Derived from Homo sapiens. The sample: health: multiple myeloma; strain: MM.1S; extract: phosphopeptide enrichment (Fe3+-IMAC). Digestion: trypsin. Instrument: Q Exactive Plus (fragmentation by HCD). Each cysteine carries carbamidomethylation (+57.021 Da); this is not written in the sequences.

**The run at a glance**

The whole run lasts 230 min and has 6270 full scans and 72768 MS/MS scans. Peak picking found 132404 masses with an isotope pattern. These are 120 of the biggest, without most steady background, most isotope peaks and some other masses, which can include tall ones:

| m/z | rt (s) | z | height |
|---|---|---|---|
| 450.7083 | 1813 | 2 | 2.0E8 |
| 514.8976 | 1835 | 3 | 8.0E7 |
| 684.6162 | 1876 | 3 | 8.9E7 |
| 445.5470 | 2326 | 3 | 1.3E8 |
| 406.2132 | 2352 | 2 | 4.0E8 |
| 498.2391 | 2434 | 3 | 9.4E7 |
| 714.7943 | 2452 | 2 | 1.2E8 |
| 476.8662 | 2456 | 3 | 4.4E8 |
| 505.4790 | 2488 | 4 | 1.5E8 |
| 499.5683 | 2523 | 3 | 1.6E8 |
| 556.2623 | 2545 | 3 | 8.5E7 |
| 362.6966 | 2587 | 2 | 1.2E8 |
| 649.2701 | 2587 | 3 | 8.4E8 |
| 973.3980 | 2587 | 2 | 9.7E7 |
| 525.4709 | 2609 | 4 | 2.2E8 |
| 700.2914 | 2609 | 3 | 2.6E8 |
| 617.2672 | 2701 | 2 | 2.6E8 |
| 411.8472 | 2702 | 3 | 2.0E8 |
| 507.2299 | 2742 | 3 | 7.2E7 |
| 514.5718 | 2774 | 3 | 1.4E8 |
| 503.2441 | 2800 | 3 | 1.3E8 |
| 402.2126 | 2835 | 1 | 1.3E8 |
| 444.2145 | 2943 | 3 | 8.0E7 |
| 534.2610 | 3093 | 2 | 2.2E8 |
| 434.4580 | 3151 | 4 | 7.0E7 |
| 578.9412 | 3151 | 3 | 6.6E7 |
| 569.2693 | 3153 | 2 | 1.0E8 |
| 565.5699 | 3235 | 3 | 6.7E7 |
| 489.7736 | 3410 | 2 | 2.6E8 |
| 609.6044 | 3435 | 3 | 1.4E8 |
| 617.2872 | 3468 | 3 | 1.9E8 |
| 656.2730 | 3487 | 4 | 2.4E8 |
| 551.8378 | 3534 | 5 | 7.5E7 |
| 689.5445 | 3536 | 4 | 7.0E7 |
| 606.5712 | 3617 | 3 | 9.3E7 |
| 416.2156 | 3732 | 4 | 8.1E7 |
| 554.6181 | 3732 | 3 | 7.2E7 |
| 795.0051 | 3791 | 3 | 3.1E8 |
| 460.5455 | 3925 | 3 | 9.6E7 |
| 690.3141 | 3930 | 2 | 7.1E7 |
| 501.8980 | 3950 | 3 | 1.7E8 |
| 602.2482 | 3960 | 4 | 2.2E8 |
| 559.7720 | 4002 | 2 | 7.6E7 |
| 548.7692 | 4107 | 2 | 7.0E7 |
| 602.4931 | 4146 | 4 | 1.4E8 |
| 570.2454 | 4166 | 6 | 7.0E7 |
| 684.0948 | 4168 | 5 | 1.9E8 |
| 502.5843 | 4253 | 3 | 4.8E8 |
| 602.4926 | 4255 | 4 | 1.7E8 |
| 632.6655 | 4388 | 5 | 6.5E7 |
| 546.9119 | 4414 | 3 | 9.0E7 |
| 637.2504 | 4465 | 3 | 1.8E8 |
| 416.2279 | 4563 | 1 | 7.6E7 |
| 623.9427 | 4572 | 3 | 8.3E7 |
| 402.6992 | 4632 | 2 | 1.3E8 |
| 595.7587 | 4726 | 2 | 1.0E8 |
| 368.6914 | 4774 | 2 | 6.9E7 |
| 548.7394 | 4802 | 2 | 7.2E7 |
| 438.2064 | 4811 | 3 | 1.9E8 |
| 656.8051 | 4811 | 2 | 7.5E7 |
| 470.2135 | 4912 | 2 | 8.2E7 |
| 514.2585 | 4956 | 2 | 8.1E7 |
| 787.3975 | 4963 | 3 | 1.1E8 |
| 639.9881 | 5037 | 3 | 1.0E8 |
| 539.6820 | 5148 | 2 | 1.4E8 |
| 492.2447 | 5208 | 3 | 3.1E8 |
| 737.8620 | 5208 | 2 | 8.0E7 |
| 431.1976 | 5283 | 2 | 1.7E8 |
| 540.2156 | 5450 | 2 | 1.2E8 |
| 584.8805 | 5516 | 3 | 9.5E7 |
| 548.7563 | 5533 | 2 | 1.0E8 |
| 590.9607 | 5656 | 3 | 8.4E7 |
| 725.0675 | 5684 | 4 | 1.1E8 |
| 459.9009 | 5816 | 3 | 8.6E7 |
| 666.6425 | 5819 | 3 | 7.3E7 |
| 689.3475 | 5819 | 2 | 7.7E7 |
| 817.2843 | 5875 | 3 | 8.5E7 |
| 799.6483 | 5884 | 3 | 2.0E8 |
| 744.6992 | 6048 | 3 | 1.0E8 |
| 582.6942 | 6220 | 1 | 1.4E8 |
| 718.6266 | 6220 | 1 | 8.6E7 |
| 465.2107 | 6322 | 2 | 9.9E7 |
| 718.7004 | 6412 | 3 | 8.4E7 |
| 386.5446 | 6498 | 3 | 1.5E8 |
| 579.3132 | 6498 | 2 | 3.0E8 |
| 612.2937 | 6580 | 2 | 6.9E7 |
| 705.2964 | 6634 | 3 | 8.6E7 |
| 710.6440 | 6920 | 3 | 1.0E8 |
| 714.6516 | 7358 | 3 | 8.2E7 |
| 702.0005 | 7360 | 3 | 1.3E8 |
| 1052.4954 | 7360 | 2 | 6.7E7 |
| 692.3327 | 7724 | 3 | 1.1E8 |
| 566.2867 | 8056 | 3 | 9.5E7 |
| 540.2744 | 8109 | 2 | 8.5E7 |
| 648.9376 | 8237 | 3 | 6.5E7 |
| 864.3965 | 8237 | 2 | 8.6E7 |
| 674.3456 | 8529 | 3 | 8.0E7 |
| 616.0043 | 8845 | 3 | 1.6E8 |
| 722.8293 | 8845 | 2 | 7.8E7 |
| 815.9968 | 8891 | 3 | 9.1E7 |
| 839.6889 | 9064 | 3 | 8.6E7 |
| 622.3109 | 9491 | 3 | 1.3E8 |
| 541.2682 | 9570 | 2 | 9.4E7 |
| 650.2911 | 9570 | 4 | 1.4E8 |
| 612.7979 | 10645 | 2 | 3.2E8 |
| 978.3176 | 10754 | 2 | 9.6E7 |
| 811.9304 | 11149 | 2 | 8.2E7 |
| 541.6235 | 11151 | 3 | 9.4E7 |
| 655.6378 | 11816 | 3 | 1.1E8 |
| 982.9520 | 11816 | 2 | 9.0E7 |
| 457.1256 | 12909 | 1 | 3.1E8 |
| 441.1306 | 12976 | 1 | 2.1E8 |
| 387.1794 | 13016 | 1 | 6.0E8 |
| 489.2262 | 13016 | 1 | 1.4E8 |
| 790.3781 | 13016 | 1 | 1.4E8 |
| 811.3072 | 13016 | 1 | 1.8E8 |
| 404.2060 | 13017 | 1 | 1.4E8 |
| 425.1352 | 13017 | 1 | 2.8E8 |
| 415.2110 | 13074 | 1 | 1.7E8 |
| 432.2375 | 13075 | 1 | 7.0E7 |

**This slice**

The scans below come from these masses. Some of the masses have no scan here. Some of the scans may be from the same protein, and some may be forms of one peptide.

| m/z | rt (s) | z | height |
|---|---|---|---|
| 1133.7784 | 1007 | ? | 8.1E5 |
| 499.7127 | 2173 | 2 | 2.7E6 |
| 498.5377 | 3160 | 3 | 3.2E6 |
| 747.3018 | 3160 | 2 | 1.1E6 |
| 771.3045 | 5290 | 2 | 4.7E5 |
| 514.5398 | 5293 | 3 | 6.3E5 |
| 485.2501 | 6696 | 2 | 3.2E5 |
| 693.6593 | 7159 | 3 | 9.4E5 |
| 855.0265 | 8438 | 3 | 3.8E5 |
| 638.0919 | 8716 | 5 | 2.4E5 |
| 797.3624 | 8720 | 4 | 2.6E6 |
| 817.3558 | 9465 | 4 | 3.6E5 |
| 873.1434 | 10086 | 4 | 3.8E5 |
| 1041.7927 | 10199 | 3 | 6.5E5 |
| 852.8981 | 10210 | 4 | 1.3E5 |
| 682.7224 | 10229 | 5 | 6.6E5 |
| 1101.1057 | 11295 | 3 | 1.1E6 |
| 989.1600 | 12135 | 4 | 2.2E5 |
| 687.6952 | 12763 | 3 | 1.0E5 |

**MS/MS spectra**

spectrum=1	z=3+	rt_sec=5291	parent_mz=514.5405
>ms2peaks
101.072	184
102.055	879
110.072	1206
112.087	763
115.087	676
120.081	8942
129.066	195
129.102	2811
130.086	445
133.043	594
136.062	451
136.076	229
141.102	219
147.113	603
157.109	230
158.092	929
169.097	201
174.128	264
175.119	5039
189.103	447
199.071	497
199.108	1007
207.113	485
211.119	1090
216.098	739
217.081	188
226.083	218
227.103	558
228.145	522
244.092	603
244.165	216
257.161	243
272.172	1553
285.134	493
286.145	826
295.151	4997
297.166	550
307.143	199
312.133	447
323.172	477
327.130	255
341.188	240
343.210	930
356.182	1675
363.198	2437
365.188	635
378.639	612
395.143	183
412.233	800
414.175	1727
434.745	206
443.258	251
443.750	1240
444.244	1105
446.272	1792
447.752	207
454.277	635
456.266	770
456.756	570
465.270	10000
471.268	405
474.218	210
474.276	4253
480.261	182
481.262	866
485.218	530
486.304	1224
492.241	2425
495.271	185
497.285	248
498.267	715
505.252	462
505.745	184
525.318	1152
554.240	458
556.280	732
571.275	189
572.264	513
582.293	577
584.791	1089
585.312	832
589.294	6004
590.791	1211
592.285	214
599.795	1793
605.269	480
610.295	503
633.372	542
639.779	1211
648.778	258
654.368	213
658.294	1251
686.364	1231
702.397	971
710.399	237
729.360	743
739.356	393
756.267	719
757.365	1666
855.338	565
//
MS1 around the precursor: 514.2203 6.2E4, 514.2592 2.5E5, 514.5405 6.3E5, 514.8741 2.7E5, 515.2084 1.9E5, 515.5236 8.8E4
Annotated peaks: 102.055 imm(E) | 112.087 imm(R-NH3) | 120.081 imm(F) | 157.109 y1-H2O | 158.092 y1-NH3 | 175.119 y1 | 207.113 a2 | 286.145 y5-H2O++ | 295.151 y5++ | 363.198 y3 | 378.639 b6-H3PO4++ | 492.241 y4 | 572.264 y5-NH3 | 589.294 y5 | 605.269 y10-H3PO4++ | 648.778 y11-H3PO4++ | 756.267 b6-H3PO4 | 855.338 b7-H3PO4
Assignment: FSS[+79.9663]RES[+79.9663]VPETSR
Assignment confidence: 0.85
Other contenders: FS[+79.9663]SRES[+79.9663]VPETSR (0.10)
Too few site-determining ions to place the modification firmly.
From: Solute carrier family 12 member 6 (SLC12A6, Q9UHW9)

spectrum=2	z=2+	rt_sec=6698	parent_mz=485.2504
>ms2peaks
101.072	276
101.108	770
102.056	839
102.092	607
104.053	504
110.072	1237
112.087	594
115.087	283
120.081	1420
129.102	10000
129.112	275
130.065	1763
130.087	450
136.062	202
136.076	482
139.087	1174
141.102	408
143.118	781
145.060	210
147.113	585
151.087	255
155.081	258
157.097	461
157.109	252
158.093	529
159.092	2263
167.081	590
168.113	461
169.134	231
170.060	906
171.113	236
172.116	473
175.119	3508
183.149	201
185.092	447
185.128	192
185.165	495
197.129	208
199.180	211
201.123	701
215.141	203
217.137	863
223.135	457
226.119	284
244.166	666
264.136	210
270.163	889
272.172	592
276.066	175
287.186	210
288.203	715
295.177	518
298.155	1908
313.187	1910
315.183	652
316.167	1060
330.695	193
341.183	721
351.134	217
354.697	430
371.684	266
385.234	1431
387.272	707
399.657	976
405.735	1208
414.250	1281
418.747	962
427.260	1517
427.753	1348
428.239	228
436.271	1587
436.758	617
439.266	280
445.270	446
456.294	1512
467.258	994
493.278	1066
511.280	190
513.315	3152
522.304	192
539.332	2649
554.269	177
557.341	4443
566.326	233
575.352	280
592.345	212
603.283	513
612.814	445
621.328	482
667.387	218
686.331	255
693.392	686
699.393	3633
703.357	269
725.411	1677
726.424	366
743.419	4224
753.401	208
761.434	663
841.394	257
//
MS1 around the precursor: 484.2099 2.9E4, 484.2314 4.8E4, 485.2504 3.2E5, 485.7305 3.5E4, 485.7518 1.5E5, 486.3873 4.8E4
Annotated peaks: 101.108 a1 | 112.087 imm(R-NH3) | 129.112 imm(R) | 157.109 y1-H2O | 158.093 y1-NH3 | 159.092 imm(W) | 175.119 y1 | 287.186 a2 | 288.203 y2 | 298.155 b2-NH3 | 315.183 b2 | 387.272 y3 | 456.294 y4-H3PO4 | 554.269 y4 | 557.341 y5-H3PO4 | 743.419 y6-H3PO4 | 841.394 y6
Assignment: KWTS[+79.9663]VIR
Assignment confidence: 0.99
From: Platelet-activating factor acetylhydrolase IB subunit beta (PAFAH1B1, P43034)

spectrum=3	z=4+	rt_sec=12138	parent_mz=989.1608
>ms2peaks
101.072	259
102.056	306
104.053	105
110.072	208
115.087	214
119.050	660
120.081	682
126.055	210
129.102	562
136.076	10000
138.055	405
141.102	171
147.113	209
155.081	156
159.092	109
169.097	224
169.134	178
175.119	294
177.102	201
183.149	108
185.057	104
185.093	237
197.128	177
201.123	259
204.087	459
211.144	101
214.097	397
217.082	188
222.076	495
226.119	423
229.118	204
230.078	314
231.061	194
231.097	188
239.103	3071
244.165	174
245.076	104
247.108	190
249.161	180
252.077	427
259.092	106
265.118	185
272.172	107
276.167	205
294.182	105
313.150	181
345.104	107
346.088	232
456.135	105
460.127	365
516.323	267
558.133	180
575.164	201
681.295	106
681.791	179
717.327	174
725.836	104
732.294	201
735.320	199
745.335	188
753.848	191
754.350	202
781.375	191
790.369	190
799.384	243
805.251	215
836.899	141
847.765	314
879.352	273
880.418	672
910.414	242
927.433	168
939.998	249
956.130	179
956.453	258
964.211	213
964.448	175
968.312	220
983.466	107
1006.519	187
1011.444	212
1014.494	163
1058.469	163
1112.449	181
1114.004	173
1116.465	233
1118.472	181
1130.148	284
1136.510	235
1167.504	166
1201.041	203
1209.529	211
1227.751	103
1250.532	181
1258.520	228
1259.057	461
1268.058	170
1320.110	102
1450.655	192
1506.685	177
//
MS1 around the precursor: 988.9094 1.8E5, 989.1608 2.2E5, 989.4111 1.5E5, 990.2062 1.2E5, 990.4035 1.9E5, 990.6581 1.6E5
Annotated peaks: 101.072 imm(Q) | 102.056 imm(E) | 120.081 imm(F) | 136.076 imm(Y) | 155.081 int GP | 177.102 a2 | 185.093 int PS | 201.123 int DL-CO | 217.082 int ED-CO | 226.119 int AGP | 229.118 int DL | 230.078 int DN | 231.061 int DD | 231.097 int TE | 239.103 y2 | 245.076 int ED | 247.108 int YT-H2O | 265.118 int YT | 313.150 int PSQ | 345.104 int DND | 346.088 int DDD | 681.791 b12++ | 732.294 b6 | 753.848 b16-H3PO4++ | 754.350 b16-H3PO4++ M+1 | 781.375 b7-H3PO4 | 879.352 b7 | 1116.465 b24++ | 1136.510 b11-H3PO4 | 1258.520 b28-H2O++ | 1268.058 b29-H3PO4++ | 1506.685 b16-H3PO4
Assignment: GFGS[+79.9663]FRFPSGNQGGAGPSQGSGGGTGGSVYTEDNDDDLYG at M+2
Assignment confidence: 0.40
Other contenders: GFGSFRFPS[+79.9663]GNQGGAGPSQGSGGGTGGSVYTEDNDDDLYG at M+2 (0.10)
Too few site-determining ions to place the modification firmly.
From: Transitional endoplasmic reticulum ATPase (VCP, P55072), if the peptide is right

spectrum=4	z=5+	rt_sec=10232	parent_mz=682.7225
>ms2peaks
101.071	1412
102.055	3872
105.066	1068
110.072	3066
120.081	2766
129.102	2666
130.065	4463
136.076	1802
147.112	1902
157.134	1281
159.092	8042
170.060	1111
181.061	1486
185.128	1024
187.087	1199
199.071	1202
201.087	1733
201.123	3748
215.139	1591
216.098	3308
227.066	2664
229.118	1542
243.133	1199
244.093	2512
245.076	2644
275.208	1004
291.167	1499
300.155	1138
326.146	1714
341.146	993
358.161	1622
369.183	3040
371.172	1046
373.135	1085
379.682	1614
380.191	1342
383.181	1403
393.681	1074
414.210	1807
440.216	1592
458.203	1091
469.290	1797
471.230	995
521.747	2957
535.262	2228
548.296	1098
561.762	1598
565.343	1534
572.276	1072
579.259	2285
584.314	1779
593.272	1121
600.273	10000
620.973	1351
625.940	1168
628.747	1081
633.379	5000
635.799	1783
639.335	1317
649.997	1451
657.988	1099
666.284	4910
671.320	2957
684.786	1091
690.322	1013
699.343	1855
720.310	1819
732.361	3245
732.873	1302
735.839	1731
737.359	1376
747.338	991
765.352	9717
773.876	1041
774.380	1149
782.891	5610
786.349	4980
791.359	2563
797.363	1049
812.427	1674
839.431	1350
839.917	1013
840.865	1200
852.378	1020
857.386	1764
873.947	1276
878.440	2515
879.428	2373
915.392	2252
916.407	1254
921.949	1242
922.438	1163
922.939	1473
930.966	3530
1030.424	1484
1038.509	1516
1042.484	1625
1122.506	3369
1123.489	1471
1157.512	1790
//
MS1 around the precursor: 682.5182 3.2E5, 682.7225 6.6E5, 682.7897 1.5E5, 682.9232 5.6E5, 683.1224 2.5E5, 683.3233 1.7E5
Annotated peaks: 101.071 imm(Q) | 102.055 imm(E) | 110.072 imm(H) | 129.102 y1-H2O | 147.112 y1 | 275.208 y2 | 326.146 b3 | 341.146 int PQD | 358.161 int IED | 383.181 b7++ | 440.216 int PQDV | 469.290 y4 | 561.762 b10++ | 584.314 y5 | 639.335 y11++ | 666.284 b6 | 699.343 y6 | 732.361 y13++ | 737.359 a7 | 747.338 b7-H2O | 765.352 b7 | 774.380 y14-NH3++ | 782.891 y14++ | 812.427 y7 | 839.431 y15++ | 873.947 y16-H3PO4++ | 878.440 b8 | 922.939 y16++ | 930.966 y17-H3PO4++ | 1038.509 y19-H3PO4++ | 1122.506 b10
Assignment: TSHPQDVIEDLSQNS[+79.9663]ITGEHSQLLDDGHKK at M+1
Assignment confidence: 0.90
From: Solute carrier family 12 member 6 (SLC12A6, Q9UHW9)

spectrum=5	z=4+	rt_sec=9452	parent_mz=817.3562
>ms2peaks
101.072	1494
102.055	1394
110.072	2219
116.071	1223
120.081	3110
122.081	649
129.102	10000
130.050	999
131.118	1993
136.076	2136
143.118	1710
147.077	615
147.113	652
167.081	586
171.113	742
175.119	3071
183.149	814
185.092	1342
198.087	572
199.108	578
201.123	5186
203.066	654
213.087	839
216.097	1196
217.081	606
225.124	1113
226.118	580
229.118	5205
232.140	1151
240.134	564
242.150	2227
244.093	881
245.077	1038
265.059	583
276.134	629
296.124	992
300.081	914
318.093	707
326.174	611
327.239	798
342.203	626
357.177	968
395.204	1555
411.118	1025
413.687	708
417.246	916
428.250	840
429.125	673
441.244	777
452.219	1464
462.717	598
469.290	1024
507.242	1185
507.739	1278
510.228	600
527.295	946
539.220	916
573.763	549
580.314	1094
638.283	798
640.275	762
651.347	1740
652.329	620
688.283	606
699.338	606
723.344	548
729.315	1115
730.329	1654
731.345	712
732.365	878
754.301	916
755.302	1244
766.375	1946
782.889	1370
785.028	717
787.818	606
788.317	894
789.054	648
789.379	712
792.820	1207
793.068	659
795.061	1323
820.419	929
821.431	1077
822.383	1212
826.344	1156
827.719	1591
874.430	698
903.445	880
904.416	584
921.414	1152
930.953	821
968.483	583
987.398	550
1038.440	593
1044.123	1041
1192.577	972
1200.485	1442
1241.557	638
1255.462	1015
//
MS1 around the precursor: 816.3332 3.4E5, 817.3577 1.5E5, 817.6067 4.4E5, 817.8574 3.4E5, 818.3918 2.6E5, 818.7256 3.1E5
Annotated peaks: 101.072 imm(Q) | 102.055 imm(E) | 110.072 imm(H) | 129.102 y1-H2O | 147.113 y1 | 225.124 b2-NH3 | 242.150 b2 | 357.177 b3 | 469.290 y4 | 527.295 y9++ | 688.283 b6 | 699.338 y6 | 732.365 y13++ | 782.889 y14++ | 930.953 y17-H3PO4++
Assignment: IQDSDEPDLS[+79.9663]QNS[+79.9663]ITGEHSQLLDDGHKK
Assignment confidence: 0.75
Other contenders: IQDS[+79.9663]DEPDLSQNS[+79.9663]ITGEHSQLLDDGHKK (0.05)
Too few site-determining ions to place the modification firmly.
From: a variant or close relative of Solute carrier family 12 member 6 (SLC12A6, Q9UHW9)

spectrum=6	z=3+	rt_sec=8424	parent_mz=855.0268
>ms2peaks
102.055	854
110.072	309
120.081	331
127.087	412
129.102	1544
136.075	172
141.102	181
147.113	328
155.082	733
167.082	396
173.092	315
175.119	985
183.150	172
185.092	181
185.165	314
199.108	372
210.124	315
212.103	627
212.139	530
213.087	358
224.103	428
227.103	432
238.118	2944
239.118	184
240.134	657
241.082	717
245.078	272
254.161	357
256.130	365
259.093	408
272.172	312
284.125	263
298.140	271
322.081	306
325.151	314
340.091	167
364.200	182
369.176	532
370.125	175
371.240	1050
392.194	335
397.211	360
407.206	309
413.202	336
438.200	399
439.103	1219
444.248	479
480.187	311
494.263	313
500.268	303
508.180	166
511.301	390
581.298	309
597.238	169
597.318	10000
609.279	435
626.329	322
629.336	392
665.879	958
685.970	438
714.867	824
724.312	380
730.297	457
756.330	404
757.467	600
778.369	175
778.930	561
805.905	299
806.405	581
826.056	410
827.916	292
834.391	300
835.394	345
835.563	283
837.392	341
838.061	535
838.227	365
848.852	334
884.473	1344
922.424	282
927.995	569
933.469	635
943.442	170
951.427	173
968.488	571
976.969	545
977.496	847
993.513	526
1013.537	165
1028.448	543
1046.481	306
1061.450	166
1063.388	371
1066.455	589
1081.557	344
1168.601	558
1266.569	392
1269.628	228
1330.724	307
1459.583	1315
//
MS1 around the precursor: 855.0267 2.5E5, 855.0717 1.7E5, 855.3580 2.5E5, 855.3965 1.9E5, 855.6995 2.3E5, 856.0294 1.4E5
Annotated peaks: 102.055 imm(E) | 155.082 b2-H2O | 173.092 b2 | 175.119 y1 | 284.125 int APD | 322.081 b3-H2O | 340.091 b3 | 392.194 y7++ | 397.211 int PLAD | 480.187 a5 | 494.263 int PLADP | 500.268 y4 | 508.180 b5 | 597.318 y5 | 993.513 y9 | 1028.448 y18++
Assignment: ATS[+79.9663]PAPDADSCCKEPLADPPPMR
Assignment confidence: 0.85
From: Keratinocyte differentiation factor 1 (KDF1, Q8NAX2) (or a close relative)

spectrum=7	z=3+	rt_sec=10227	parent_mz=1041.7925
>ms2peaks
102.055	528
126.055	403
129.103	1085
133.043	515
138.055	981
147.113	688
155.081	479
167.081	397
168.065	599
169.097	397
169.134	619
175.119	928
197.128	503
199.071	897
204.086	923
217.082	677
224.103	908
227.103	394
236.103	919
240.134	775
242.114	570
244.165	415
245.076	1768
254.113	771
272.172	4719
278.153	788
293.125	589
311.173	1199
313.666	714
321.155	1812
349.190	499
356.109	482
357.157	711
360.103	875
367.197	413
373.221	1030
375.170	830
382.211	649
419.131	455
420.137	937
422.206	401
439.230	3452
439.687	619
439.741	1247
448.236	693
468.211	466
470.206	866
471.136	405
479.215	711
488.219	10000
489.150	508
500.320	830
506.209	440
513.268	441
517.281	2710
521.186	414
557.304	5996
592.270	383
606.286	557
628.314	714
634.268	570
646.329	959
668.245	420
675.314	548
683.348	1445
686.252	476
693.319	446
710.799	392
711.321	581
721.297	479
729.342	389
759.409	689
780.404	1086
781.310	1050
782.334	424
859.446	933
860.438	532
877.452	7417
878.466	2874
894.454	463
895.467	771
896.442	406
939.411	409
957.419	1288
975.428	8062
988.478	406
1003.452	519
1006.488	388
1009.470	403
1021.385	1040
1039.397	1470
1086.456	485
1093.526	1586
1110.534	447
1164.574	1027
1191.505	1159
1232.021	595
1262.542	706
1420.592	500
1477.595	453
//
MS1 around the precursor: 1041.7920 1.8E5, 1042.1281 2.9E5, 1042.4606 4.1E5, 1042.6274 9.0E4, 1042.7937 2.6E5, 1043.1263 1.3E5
Annotated peaks: 102.055 imm(E) | 133.043 imm(C(cam)) | 155.081 int GP | 169.097 int AP | 175.119 y1 | 197.128 b2-H2O | 199.071 int SE-H2O | 217.082 int SE | 224.103 int GPS-H2O | 227.103 int EP | 242.114 int GPS | 272.172 y2 | 311.173 int PVN | 313.666 y6-H3PO4++ | 357.157 b3-H2O | 373.221 y3 | 375.170 b3 | 382.211 int APVN | 419.131 int PPGS[+79.9663] | 420.137 int CMQ | 439.230 y9-H3PO4++ | 439.687 y8++ | 479.215 y9-H2O++ | 488.219 y9++ | 506.209 b4 | 521.186 int TCMQ | 557.304 y5 | 634.268 b5 | 683.348 y7-H3PO4 | 721.297 b6 | 780.404 y8-H3PO4 | 877.452 y9-H3PO4 | 957.419 y9-H2O | 975.428 y9 | 1006.488 y10-H3PO4 | 1021.385 b9-H2O | 1039.397 b9 | 1086.456 y10-H2O | 1093.526 y11-H3PO4 | 1164.574 y12-H3PO4 | 1191.505 y11 | 1262.542 y12 | 1420.592 b13
Assignment: LTCMQSCSAPVNAGPSSLASEPPGS[+79.9663]PSTPR
Assignment confidence: 0.99
From: Tonsoku-like protein (TONSL, Q96HA7)

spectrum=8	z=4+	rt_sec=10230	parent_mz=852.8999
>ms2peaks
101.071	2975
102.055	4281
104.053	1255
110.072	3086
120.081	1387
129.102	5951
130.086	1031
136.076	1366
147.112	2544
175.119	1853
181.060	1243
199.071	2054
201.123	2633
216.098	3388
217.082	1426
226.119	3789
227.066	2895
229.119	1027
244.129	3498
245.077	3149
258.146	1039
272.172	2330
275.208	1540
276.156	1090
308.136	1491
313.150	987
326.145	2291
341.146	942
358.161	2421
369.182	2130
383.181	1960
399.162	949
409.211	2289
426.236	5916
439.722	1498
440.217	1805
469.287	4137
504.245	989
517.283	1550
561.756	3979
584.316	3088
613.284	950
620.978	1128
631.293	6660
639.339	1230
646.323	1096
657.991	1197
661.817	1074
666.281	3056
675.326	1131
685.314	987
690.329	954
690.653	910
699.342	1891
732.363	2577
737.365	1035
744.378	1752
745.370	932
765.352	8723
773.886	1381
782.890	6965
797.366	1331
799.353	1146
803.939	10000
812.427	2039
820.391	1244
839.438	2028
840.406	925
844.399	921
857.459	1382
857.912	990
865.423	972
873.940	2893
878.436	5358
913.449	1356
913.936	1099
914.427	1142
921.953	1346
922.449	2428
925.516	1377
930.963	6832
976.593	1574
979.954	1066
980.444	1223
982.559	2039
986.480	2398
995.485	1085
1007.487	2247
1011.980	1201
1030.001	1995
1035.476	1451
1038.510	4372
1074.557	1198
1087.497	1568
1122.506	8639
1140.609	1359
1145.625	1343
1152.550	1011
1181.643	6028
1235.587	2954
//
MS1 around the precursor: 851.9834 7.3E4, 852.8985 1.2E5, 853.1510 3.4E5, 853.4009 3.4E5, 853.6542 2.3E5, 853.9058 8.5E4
Annotated peaks: 101.071 imm(Q) | 102.055 imm(E) | 110.072 imm(H) | 129.102 y1-H2O | 130.086 y1-NH3 | 147.112 y1 | 201.123 int LS | 216.098 int SQ | 217.082 int ED-CO | 226.119 int PQ | 227.066 int ED-H2O | 229.119 int DL | 245.077 int ED | 275.208 y2 | 308.136 b3-H2O | 326.145 b3 | 341.146 int PQD | 358.161 int IED | 383.181 b7++ | 439.722 b8++ | 440.217 int PQDV | 469.287 y4 | 504.245 b9++ | 561.756 b10++ | 584.316 y5 | 639.339 y11++ | 661.817 b12++ | 666.281 b6 | 699.342 y6 | 732.363 y13++ | 765.352 b7 | 773.886 y14-H2O++ | 782.890 y14++ | 812.427 y7 | 839.438 y15++ | 873.940 y16-H3PO4++ | 878.436 b8 | 913.936 y16-H2O++ | 914.427 y16-NH3++ | 925.516 y8 | 930.963 y17-H3PO4++ | 979.954 y17++ | 1007.487 b9 | 1035.476 y18-NH3++ | 1038.510 y19-H3PO4++ | 1087.497 y19++ | 1122.506 b10 | 1140.609 y10 | 1152.550 y21-H3PO4++ | 1235.587 b11
Assignment: TSHPQDVIEDLSQNS[+79.9663]ITGEHSQLLDDGHKK
Assignment confidence: 0.90
Other contenders: TSHPQDVIEDLSQNSIT[+79.9663]GEHSQLLDDGHKK (0.05)
Too few site-determining ions to place the modification firmly.
From: Solute carrier family 12 member 6 (SLC12A6, Q9UHW9)

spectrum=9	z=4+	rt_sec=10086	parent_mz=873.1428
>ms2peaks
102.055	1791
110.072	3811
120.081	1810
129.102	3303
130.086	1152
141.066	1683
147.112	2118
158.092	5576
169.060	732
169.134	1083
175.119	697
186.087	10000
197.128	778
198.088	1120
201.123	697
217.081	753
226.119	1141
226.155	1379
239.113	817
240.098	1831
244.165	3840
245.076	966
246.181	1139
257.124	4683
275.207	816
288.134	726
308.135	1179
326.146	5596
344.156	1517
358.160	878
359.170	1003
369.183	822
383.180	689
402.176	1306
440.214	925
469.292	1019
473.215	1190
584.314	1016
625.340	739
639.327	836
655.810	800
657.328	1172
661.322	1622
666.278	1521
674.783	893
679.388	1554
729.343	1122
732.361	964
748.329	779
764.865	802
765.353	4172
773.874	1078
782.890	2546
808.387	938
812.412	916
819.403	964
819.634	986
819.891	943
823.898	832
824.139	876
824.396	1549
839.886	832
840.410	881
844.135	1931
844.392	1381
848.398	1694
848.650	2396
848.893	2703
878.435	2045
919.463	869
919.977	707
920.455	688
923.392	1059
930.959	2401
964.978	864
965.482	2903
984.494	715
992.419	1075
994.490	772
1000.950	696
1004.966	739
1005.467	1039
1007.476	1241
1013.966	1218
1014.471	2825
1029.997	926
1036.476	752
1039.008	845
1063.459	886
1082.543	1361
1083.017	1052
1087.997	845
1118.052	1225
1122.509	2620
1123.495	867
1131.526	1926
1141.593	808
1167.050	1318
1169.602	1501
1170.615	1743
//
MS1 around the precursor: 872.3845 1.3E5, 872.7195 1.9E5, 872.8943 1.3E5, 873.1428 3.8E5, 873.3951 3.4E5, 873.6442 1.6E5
Annotated peaks: 102.055 imm(E) | 110.072 imm(H) | 129.102 y1-H2O | 130.086 y1-NH3 | 147.112 y1 | 275.207 y2 | 308.135 b3-H2O | 326.146 b3 | 358.160 int IED | 383.180 b7++ | 440.214 int PQDV | 469.292 y4 | 584.314 y5 | 639.327 y11++ | 666.278 b6 | 732.361 y13++ | 748.329 b7-NH3 | 765.353 b7 | 782.890 y14++ | 848.398 p-H3PO4++++ | 848.650 p-H3PO4++++ M+1 | 878.435 b8 | 930.959 y17-H3PO4++ | 1007.476 b9 | 1122.509 b10
Assignment: TSHPQDVIEDLS[+79.9663]QNS[+79.9663]ITGEHSQLLDDGHKK at M+1
Assignment confidence: 0.90
Other contenders: TSHPQDVIEDLS[+79.9663]QNSIT[+79.9663]GEHSQLLDDGHKK at M+1 (0.05)
Too few site-determining ions to place the modification firmly.
From: Solute carrier family 12 member 6 (SLC12A6, Q9UHW9)

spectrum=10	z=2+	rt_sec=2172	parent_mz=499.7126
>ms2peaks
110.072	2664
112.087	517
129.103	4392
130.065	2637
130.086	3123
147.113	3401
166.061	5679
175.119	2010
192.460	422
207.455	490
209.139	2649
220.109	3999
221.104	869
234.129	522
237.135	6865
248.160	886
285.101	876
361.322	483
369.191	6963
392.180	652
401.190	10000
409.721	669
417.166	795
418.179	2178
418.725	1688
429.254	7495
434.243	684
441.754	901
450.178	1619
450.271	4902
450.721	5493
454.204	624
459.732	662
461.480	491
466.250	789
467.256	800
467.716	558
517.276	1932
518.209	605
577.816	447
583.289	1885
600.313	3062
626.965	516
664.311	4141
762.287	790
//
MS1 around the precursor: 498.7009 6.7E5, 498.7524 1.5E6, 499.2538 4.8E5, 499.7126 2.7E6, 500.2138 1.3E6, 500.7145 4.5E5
Annotated peaks: 110.072 imm(H) | 129.103 y1-H2O | 130.086 y1-NH3 | 147.113 y1 | 209.139 a2 | 237.135 b2 | 248.160 y2 | 285.101 int HM[+15.9949] | 401.190 y6-H3PO4++ | 418.179 y6-CH4SO++ | 434.243 y3 | 450.178 y6++ | 450.721 p-H3PO4++ | 517.276 y4-H3PO4 | 664.311 y5-H3PO4 | 762.287 y5
Assignment: VHM[+15.9949]T[+79.9663]WTK
Assignment confidence: 0.90
Other contenders: VHM[+15.9949]TWT[+79.9663]K (0.05)
Too few site-determining ions to place the modification firmly.
From: Solute carrier family 12 member 6 (SLC12A6, Q9UHW9)

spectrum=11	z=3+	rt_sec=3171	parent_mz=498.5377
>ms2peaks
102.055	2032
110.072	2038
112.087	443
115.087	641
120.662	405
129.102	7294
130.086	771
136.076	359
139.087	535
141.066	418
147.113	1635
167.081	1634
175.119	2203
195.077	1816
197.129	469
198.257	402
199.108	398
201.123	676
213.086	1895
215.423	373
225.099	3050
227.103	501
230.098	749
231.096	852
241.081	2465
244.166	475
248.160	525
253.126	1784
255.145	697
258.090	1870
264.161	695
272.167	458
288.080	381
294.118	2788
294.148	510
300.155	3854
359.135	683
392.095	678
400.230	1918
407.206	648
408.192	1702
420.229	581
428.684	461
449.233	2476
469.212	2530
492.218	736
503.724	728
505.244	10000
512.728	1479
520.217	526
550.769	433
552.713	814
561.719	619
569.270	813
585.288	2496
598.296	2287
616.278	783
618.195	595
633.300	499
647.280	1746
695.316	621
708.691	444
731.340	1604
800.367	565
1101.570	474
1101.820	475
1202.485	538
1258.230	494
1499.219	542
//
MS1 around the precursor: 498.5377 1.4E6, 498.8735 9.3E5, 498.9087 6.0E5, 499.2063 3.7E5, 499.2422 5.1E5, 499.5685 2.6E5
Annotated peaks: 102.055 a1 | 110.072 imm(H) | 129.102 y1-H2O | 130.086 y1-NH3 | 147.113 y1 | 231.096 a2 | 241.081 b2-H2O | 248.160 y2 | 253.126 y4++ | 392.095 int SHS[+79.9663] | 408.192 y3 | 469.212 y8-H3PO4++ | 505.244 y4 | 512.728 y9-H3PO4++ | 552.713 y9-H2O++ | 561.719 y9++ | 569.270 y10-H3PO4++ | 616.278 y5-H2O | 731.340 y6 | 800.367 y7-H3PO4
Assignment: EELSHS[+79.9663]PEPCTK
Assignment confidence: 0.98
From: Lysine-specific demethylase 5C (KDM5C, P41229)

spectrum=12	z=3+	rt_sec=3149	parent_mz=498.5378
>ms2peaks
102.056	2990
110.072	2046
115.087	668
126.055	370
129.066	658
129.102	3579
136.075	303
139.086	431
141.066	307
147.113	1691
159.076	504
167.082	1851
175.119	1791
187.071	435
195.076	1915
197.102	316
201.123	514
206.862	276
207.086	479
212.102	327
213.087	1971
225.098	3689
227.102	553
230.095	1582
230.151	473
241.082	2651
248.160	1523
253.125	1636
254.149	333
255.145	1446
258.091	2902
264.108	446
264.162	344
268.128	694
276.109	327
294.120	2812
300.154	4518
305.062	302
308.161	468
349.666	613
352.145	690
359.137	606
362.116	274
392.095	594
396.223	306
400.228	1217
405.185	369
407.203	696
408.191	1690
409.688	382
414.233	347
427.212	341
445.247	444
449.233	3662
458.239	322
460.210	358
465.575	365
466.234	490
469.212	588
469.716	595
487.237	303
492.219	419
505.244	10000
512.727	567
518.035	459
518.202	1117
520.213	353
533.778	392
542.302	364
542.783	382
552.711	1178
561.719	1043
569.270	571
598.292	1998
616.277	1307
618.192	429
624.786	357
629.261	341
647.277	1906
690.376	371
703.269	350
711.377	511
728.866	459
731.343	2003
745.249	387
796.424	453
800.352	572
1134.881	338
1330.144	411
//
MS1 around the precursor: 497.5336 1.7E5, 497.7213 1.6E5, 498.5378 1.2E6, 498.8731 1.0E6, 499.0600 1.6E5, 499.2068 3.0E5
The same precursor as scan 11 and at about the same time. Shared peaks include that scan's y1, y2, y3, y4, y4++, y6 and y9++.
Annotated peaks: 102.056 a1 | 110.072 imm(H) | 129.102 y1-H2O | 147.113 y1 | 230.151 y2-H2O | 241.082 b2-H2O | 248.160 y2 | 253.125 y4++ | 359.137 int PCT | 392.095 int SHS[+79.9663] | 408.191 y3 | 469.212 y8-H3PO4++ | 469.716 y8-H3PO4++ M+1 | 487.237 y4-H2O | 505.244 y4 | 512.727 y9-H3PO4++ | 518.202 y8++ | 552.711 y9-H2O++ | 561.719 y9++ | 569.270 y10-H3PO4++ | 616.277 y5-H2O | 731.343 y6 | 745.249 b6-H2O
Assignment: EELSHS[+79.9663]PEPCTK
Assignment confidence: 0.98
From: Lysine-specific demethylase 5C (KDM5C, P41229)

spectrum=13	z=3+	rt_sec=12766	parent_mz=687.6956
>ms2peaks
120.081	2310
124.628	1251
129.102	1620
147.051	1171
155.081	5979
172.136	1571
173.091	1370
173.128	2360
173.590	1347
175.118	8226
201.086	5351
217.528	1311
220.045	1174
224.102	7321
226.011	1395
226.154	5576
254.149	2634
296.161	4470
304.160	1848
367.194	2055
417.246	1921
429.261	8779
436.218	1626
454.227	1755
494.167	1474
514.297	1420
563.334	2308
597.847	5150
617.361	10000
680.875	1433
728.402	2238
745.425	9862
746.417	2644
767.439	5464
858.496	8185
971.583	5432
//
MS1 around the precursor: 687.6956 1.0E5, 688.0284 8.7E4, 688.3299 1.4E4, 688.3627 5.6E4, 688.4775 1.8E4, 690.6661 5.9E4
Annotated peaks: 155.081 int PG | 173.091 a2 | 175.118 y1 | 201.086 b2 | 296.161 b3-H2O | 304.160 y2 | 367.194 b4-H2O | 417.246 y3 | 454.227 b5-H2O | 563.334 y10++ | 597.847 y11-H3PO4++ | 617.361 y5 | 728.402 y6-NH3 | 745.425 y6 | 746.417 y14-H3PO4++ | 858.496 y7 | 971.583 y8
Assignment: EALASLPSS[+79.9663]PGLLQSLLER
Assignment confidence: 0.90
Other contenders: EALASLPS[+79.9663]SPGLLQSLLER (0.05)
Too few site-determining ions to place the modification firmly.
From: Lysine-specific demethylase 5C (KDM5C, P41229)

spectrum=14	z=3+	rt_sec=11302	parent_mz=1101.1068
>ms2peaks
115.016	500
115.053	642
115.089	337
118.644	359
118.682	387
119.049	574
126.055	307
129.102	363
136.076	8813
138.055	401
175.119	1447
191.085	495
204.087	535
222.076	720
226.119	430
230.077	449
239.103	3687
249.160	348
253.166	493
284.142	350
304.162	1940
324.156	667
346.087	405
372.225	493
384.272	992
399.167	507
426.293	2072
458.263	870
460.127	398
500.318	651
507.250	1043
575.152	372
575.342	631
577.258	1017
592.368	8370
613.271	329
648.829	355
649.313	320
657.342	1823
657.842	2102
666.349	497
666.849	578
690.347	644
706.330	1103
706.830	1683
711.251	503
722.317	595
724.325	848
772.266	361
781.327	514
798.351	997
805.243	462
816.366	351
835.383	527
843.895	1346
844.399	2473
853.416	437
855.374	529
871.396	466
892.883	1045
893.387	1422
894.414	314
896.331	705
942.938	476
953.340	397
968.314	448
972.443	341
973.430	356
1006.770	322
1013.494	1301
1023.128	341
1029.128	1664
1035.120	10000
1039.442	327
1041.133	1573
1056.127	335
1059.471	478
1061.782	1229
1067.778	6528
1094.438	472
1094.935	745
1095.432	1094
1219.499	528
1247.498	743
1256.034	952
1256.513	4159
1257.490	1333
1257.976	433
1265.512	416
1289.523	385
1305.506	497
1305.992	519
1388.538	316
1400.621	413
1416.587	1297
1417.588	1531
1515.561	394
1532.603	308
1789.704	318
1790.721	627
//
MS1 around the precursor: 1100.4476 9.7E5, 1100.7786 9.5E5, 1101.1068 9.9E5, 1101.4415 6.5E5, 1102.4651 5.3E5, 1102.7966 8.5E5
Annotated peaks: 136.076 imm(Y) | 239.103 y2 | 613.271 b6-H3PO4 | 711.251 b6 | 798.351 b9-H3PO4 | 855.374 b10-H3PO4 | 896.331 b9
Assignment: FPS[+79.9663]GNQGGAGPSQGSGGGTGGSVYTEDNDDDLYG at M+1
Assignment confidence: 0.55
From: Transitional endoplasmic reticulum ATPase (VCP, P55072), if the peptide is right

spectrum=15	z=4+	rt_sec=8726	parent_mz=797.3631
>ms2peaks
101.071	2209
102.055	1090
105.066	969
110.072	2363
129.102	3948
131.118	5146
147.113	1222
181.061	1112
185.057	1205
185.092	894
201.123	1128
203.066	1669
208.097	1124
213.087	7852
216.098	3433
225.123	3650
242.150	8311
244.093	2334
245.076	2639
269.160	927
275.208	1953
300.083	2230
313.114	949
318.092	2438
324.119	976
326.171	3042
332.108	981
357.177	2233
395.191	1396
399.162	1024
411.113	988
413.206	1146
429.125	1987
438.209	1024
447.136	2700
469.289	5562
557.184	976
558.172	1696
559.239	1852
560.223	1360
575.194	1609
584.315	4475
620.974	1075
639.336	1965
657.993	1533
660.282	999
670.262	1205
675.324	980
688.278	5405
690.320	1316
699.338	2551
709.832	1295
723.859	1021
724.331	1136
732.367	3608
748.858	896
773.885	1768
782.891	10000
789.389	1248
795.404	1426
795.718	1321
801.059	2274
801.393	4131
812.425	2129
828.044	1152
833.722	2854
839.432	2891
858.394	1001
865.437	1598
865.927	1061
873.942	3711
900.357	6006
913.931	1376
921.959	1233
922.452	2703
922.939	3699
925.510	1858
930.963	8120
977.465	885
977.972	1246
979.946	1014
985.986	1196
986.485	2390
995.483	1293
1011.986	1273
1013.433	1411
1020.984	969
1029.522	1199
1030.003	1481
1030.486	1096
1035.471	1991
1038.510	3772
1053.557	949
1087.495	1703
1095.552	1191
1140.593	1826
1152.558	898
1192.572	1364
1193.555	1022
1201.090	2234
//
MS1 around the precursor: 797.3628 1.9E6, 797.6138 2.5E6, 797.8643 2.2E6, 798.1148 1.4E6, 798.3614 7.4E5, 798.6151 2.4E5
Annotated peaks: 101.071 imm(Q) | 102.055 imm(E) | 110.072 imm(H) | 129.102 y1-H2O | 147.113 y1 | 185.057 int DS-H2O | 185.092 int PD-CO | 201.123 int LS | 203.066 int DS | 213.087 int PD | 216.098 int SQ | 225.123 b2-NH3 | 242.150 b2 | 244.093 int QD | 245.076 int DE | 275.208 y2 | 300.083 int DSD-H2O | 318.092 int DSD | 326.171 int PDL | 332.108 int SDE | 357.177 b3 | 413.206 int PDLS | 438.209 int DGHK | 447.136 int DSDE | 469.289 y4 | 559.239 b5 | 584.315 y5 | 639.336 y11++ | 660.282 a6 | 670.262 b6-H2O | 688.278 b6 | 699.338 y6 | 723.859 y13-NH3++ | 732.367 y13++ | 773.885 y14-H2O++ | 782.891 y14++ | 795.404 y7-NH3 | 812.425 y7 | 833.722 y22+++ | 839.432 y15++ | 873.942 y16-H3PO4++ | 900.357 b8 | 913.931 y16-H2O++ | 922.939 y16++ | 925.510 y8 | 930.963 y17-H3PO4++ | 979.946 y17++ | 1013.433 b9 | 1035.471 y18-NH3++ | 1038.510 y19-H3PO4++ | 1087.495 y19++ | 1140.593 y10 | 1152.558 y21-H3PO4++ | 1201.090 y22-H3PO4++
Assignment: IQDSDEPDLSQNS[+79.9663]ITGEHSQLLDDGHKK
Assignment confidence: 0.98
From: a variant or close relative of Solute carrier family 12 member 6 (SLC12A6, Q9UHW9)

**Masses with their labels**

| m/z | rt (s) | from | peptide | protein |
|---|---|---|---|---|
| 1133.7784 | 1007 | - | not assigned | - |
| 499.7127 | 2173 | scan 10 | VHM[+15.9949]T[+79.9663]WTK (site uncertain) | SLC12A6 |
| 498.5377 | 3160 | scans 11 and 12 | EELSHS[+79.9663]PEPCTK | KDM5C |
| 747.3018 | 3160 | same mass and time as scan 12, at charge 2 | EELSHS[+79.9663]PEPCTK | KDM5C |
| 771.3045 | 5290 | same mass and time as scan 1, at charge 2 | FSS[+79.9663]RES[+79.9663]VPETSR (site uncertain) | SLC12A6 |
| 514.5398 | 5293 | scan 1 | FSS[+79.9663]RES[+79.9663]VPETSR (site uncertain) | SLC12A6 |
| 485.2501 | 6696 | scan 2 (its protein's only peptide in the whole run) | KWTS[+79.9663]VIR | PAFAH1B1 (rests on one peptide) |
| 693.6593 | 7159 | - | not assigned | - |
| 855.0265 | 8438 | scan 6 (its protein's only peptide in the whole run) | ATS[+79.9663]PAPDADSCCKEPLADPPPMR | KDF1 (or a close relative) (rests on one peptide) |
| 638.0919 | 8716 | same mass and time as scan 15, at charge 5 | IQDSDEPDLSQNS[+79.9663]ITGEHSQLLDDGHKK | a variant or close relative of SLC12A6 |
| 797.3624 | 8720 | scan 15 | IQDSDEPDLSQNS[+79.9663]ITGEHSQLLDDGHKK | a variant or close relative of SLC12A6 |
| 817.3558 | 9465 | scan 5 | IQDSDEPDLS[+79.9663]QNS[+79.9663]ITGEHSQLLDDGHKK (site uncertain) | a variant or close relative of SLC12A6 |
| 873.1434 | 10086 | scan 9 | TSHPQDVIEDLS[+79.9663]QNS[+79.9663]ITGEHSQLLDDGHKK at M+1 (site uncertain) | SLC12A6 |
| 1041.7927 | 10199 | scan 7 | LTCMQSCSAPVNAGPSSLASEPPGS[+79.9663]PSTPR | TONSL |
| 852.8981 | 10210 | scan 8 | TSHPQDVIEDLSQNS[+79.9663]ITGEHSQLLDDGHKK (site uncertain) | SLC12A6 |
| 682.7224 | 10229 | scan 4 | TSHPQDVIEDLSQNS[+79.9663]ITGEHSQLLDDGHKK at M+1 | SLC12A6 |
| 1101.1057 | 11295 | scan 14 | FPS[+79.9663]GNQGGAGPSQGSGGGTGGSVYTEDNDDDLYG at M+1 (uncertain) | VCP, if the peptide is right |
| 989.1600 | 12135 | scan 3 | GFGS[+79.9663]FRFPSGNQGGAGPSQGSGGGTGGSVYTEDNDDDLYG at M+2 (only a guess) | VCP, if the peptide is right |
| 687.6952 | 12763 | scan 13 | EALASLPSS[+79.9663]PGLLQSLLER (site uncertain) | KDM5C |

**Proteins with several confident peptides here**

- Scans 1, 4, 5, 8, 9, 10 and 15: 4 peptides of Solute carrier family 12 member 6 (SLC12A6, Q9UHW9) or of its close relatives.
- Scans 11, 12 and 13: 2 peptides of Lysine-specific demethylase 5C (KDM5C, P41229). These scans cover residues 296-307 and 889-907 of its 1560 residues.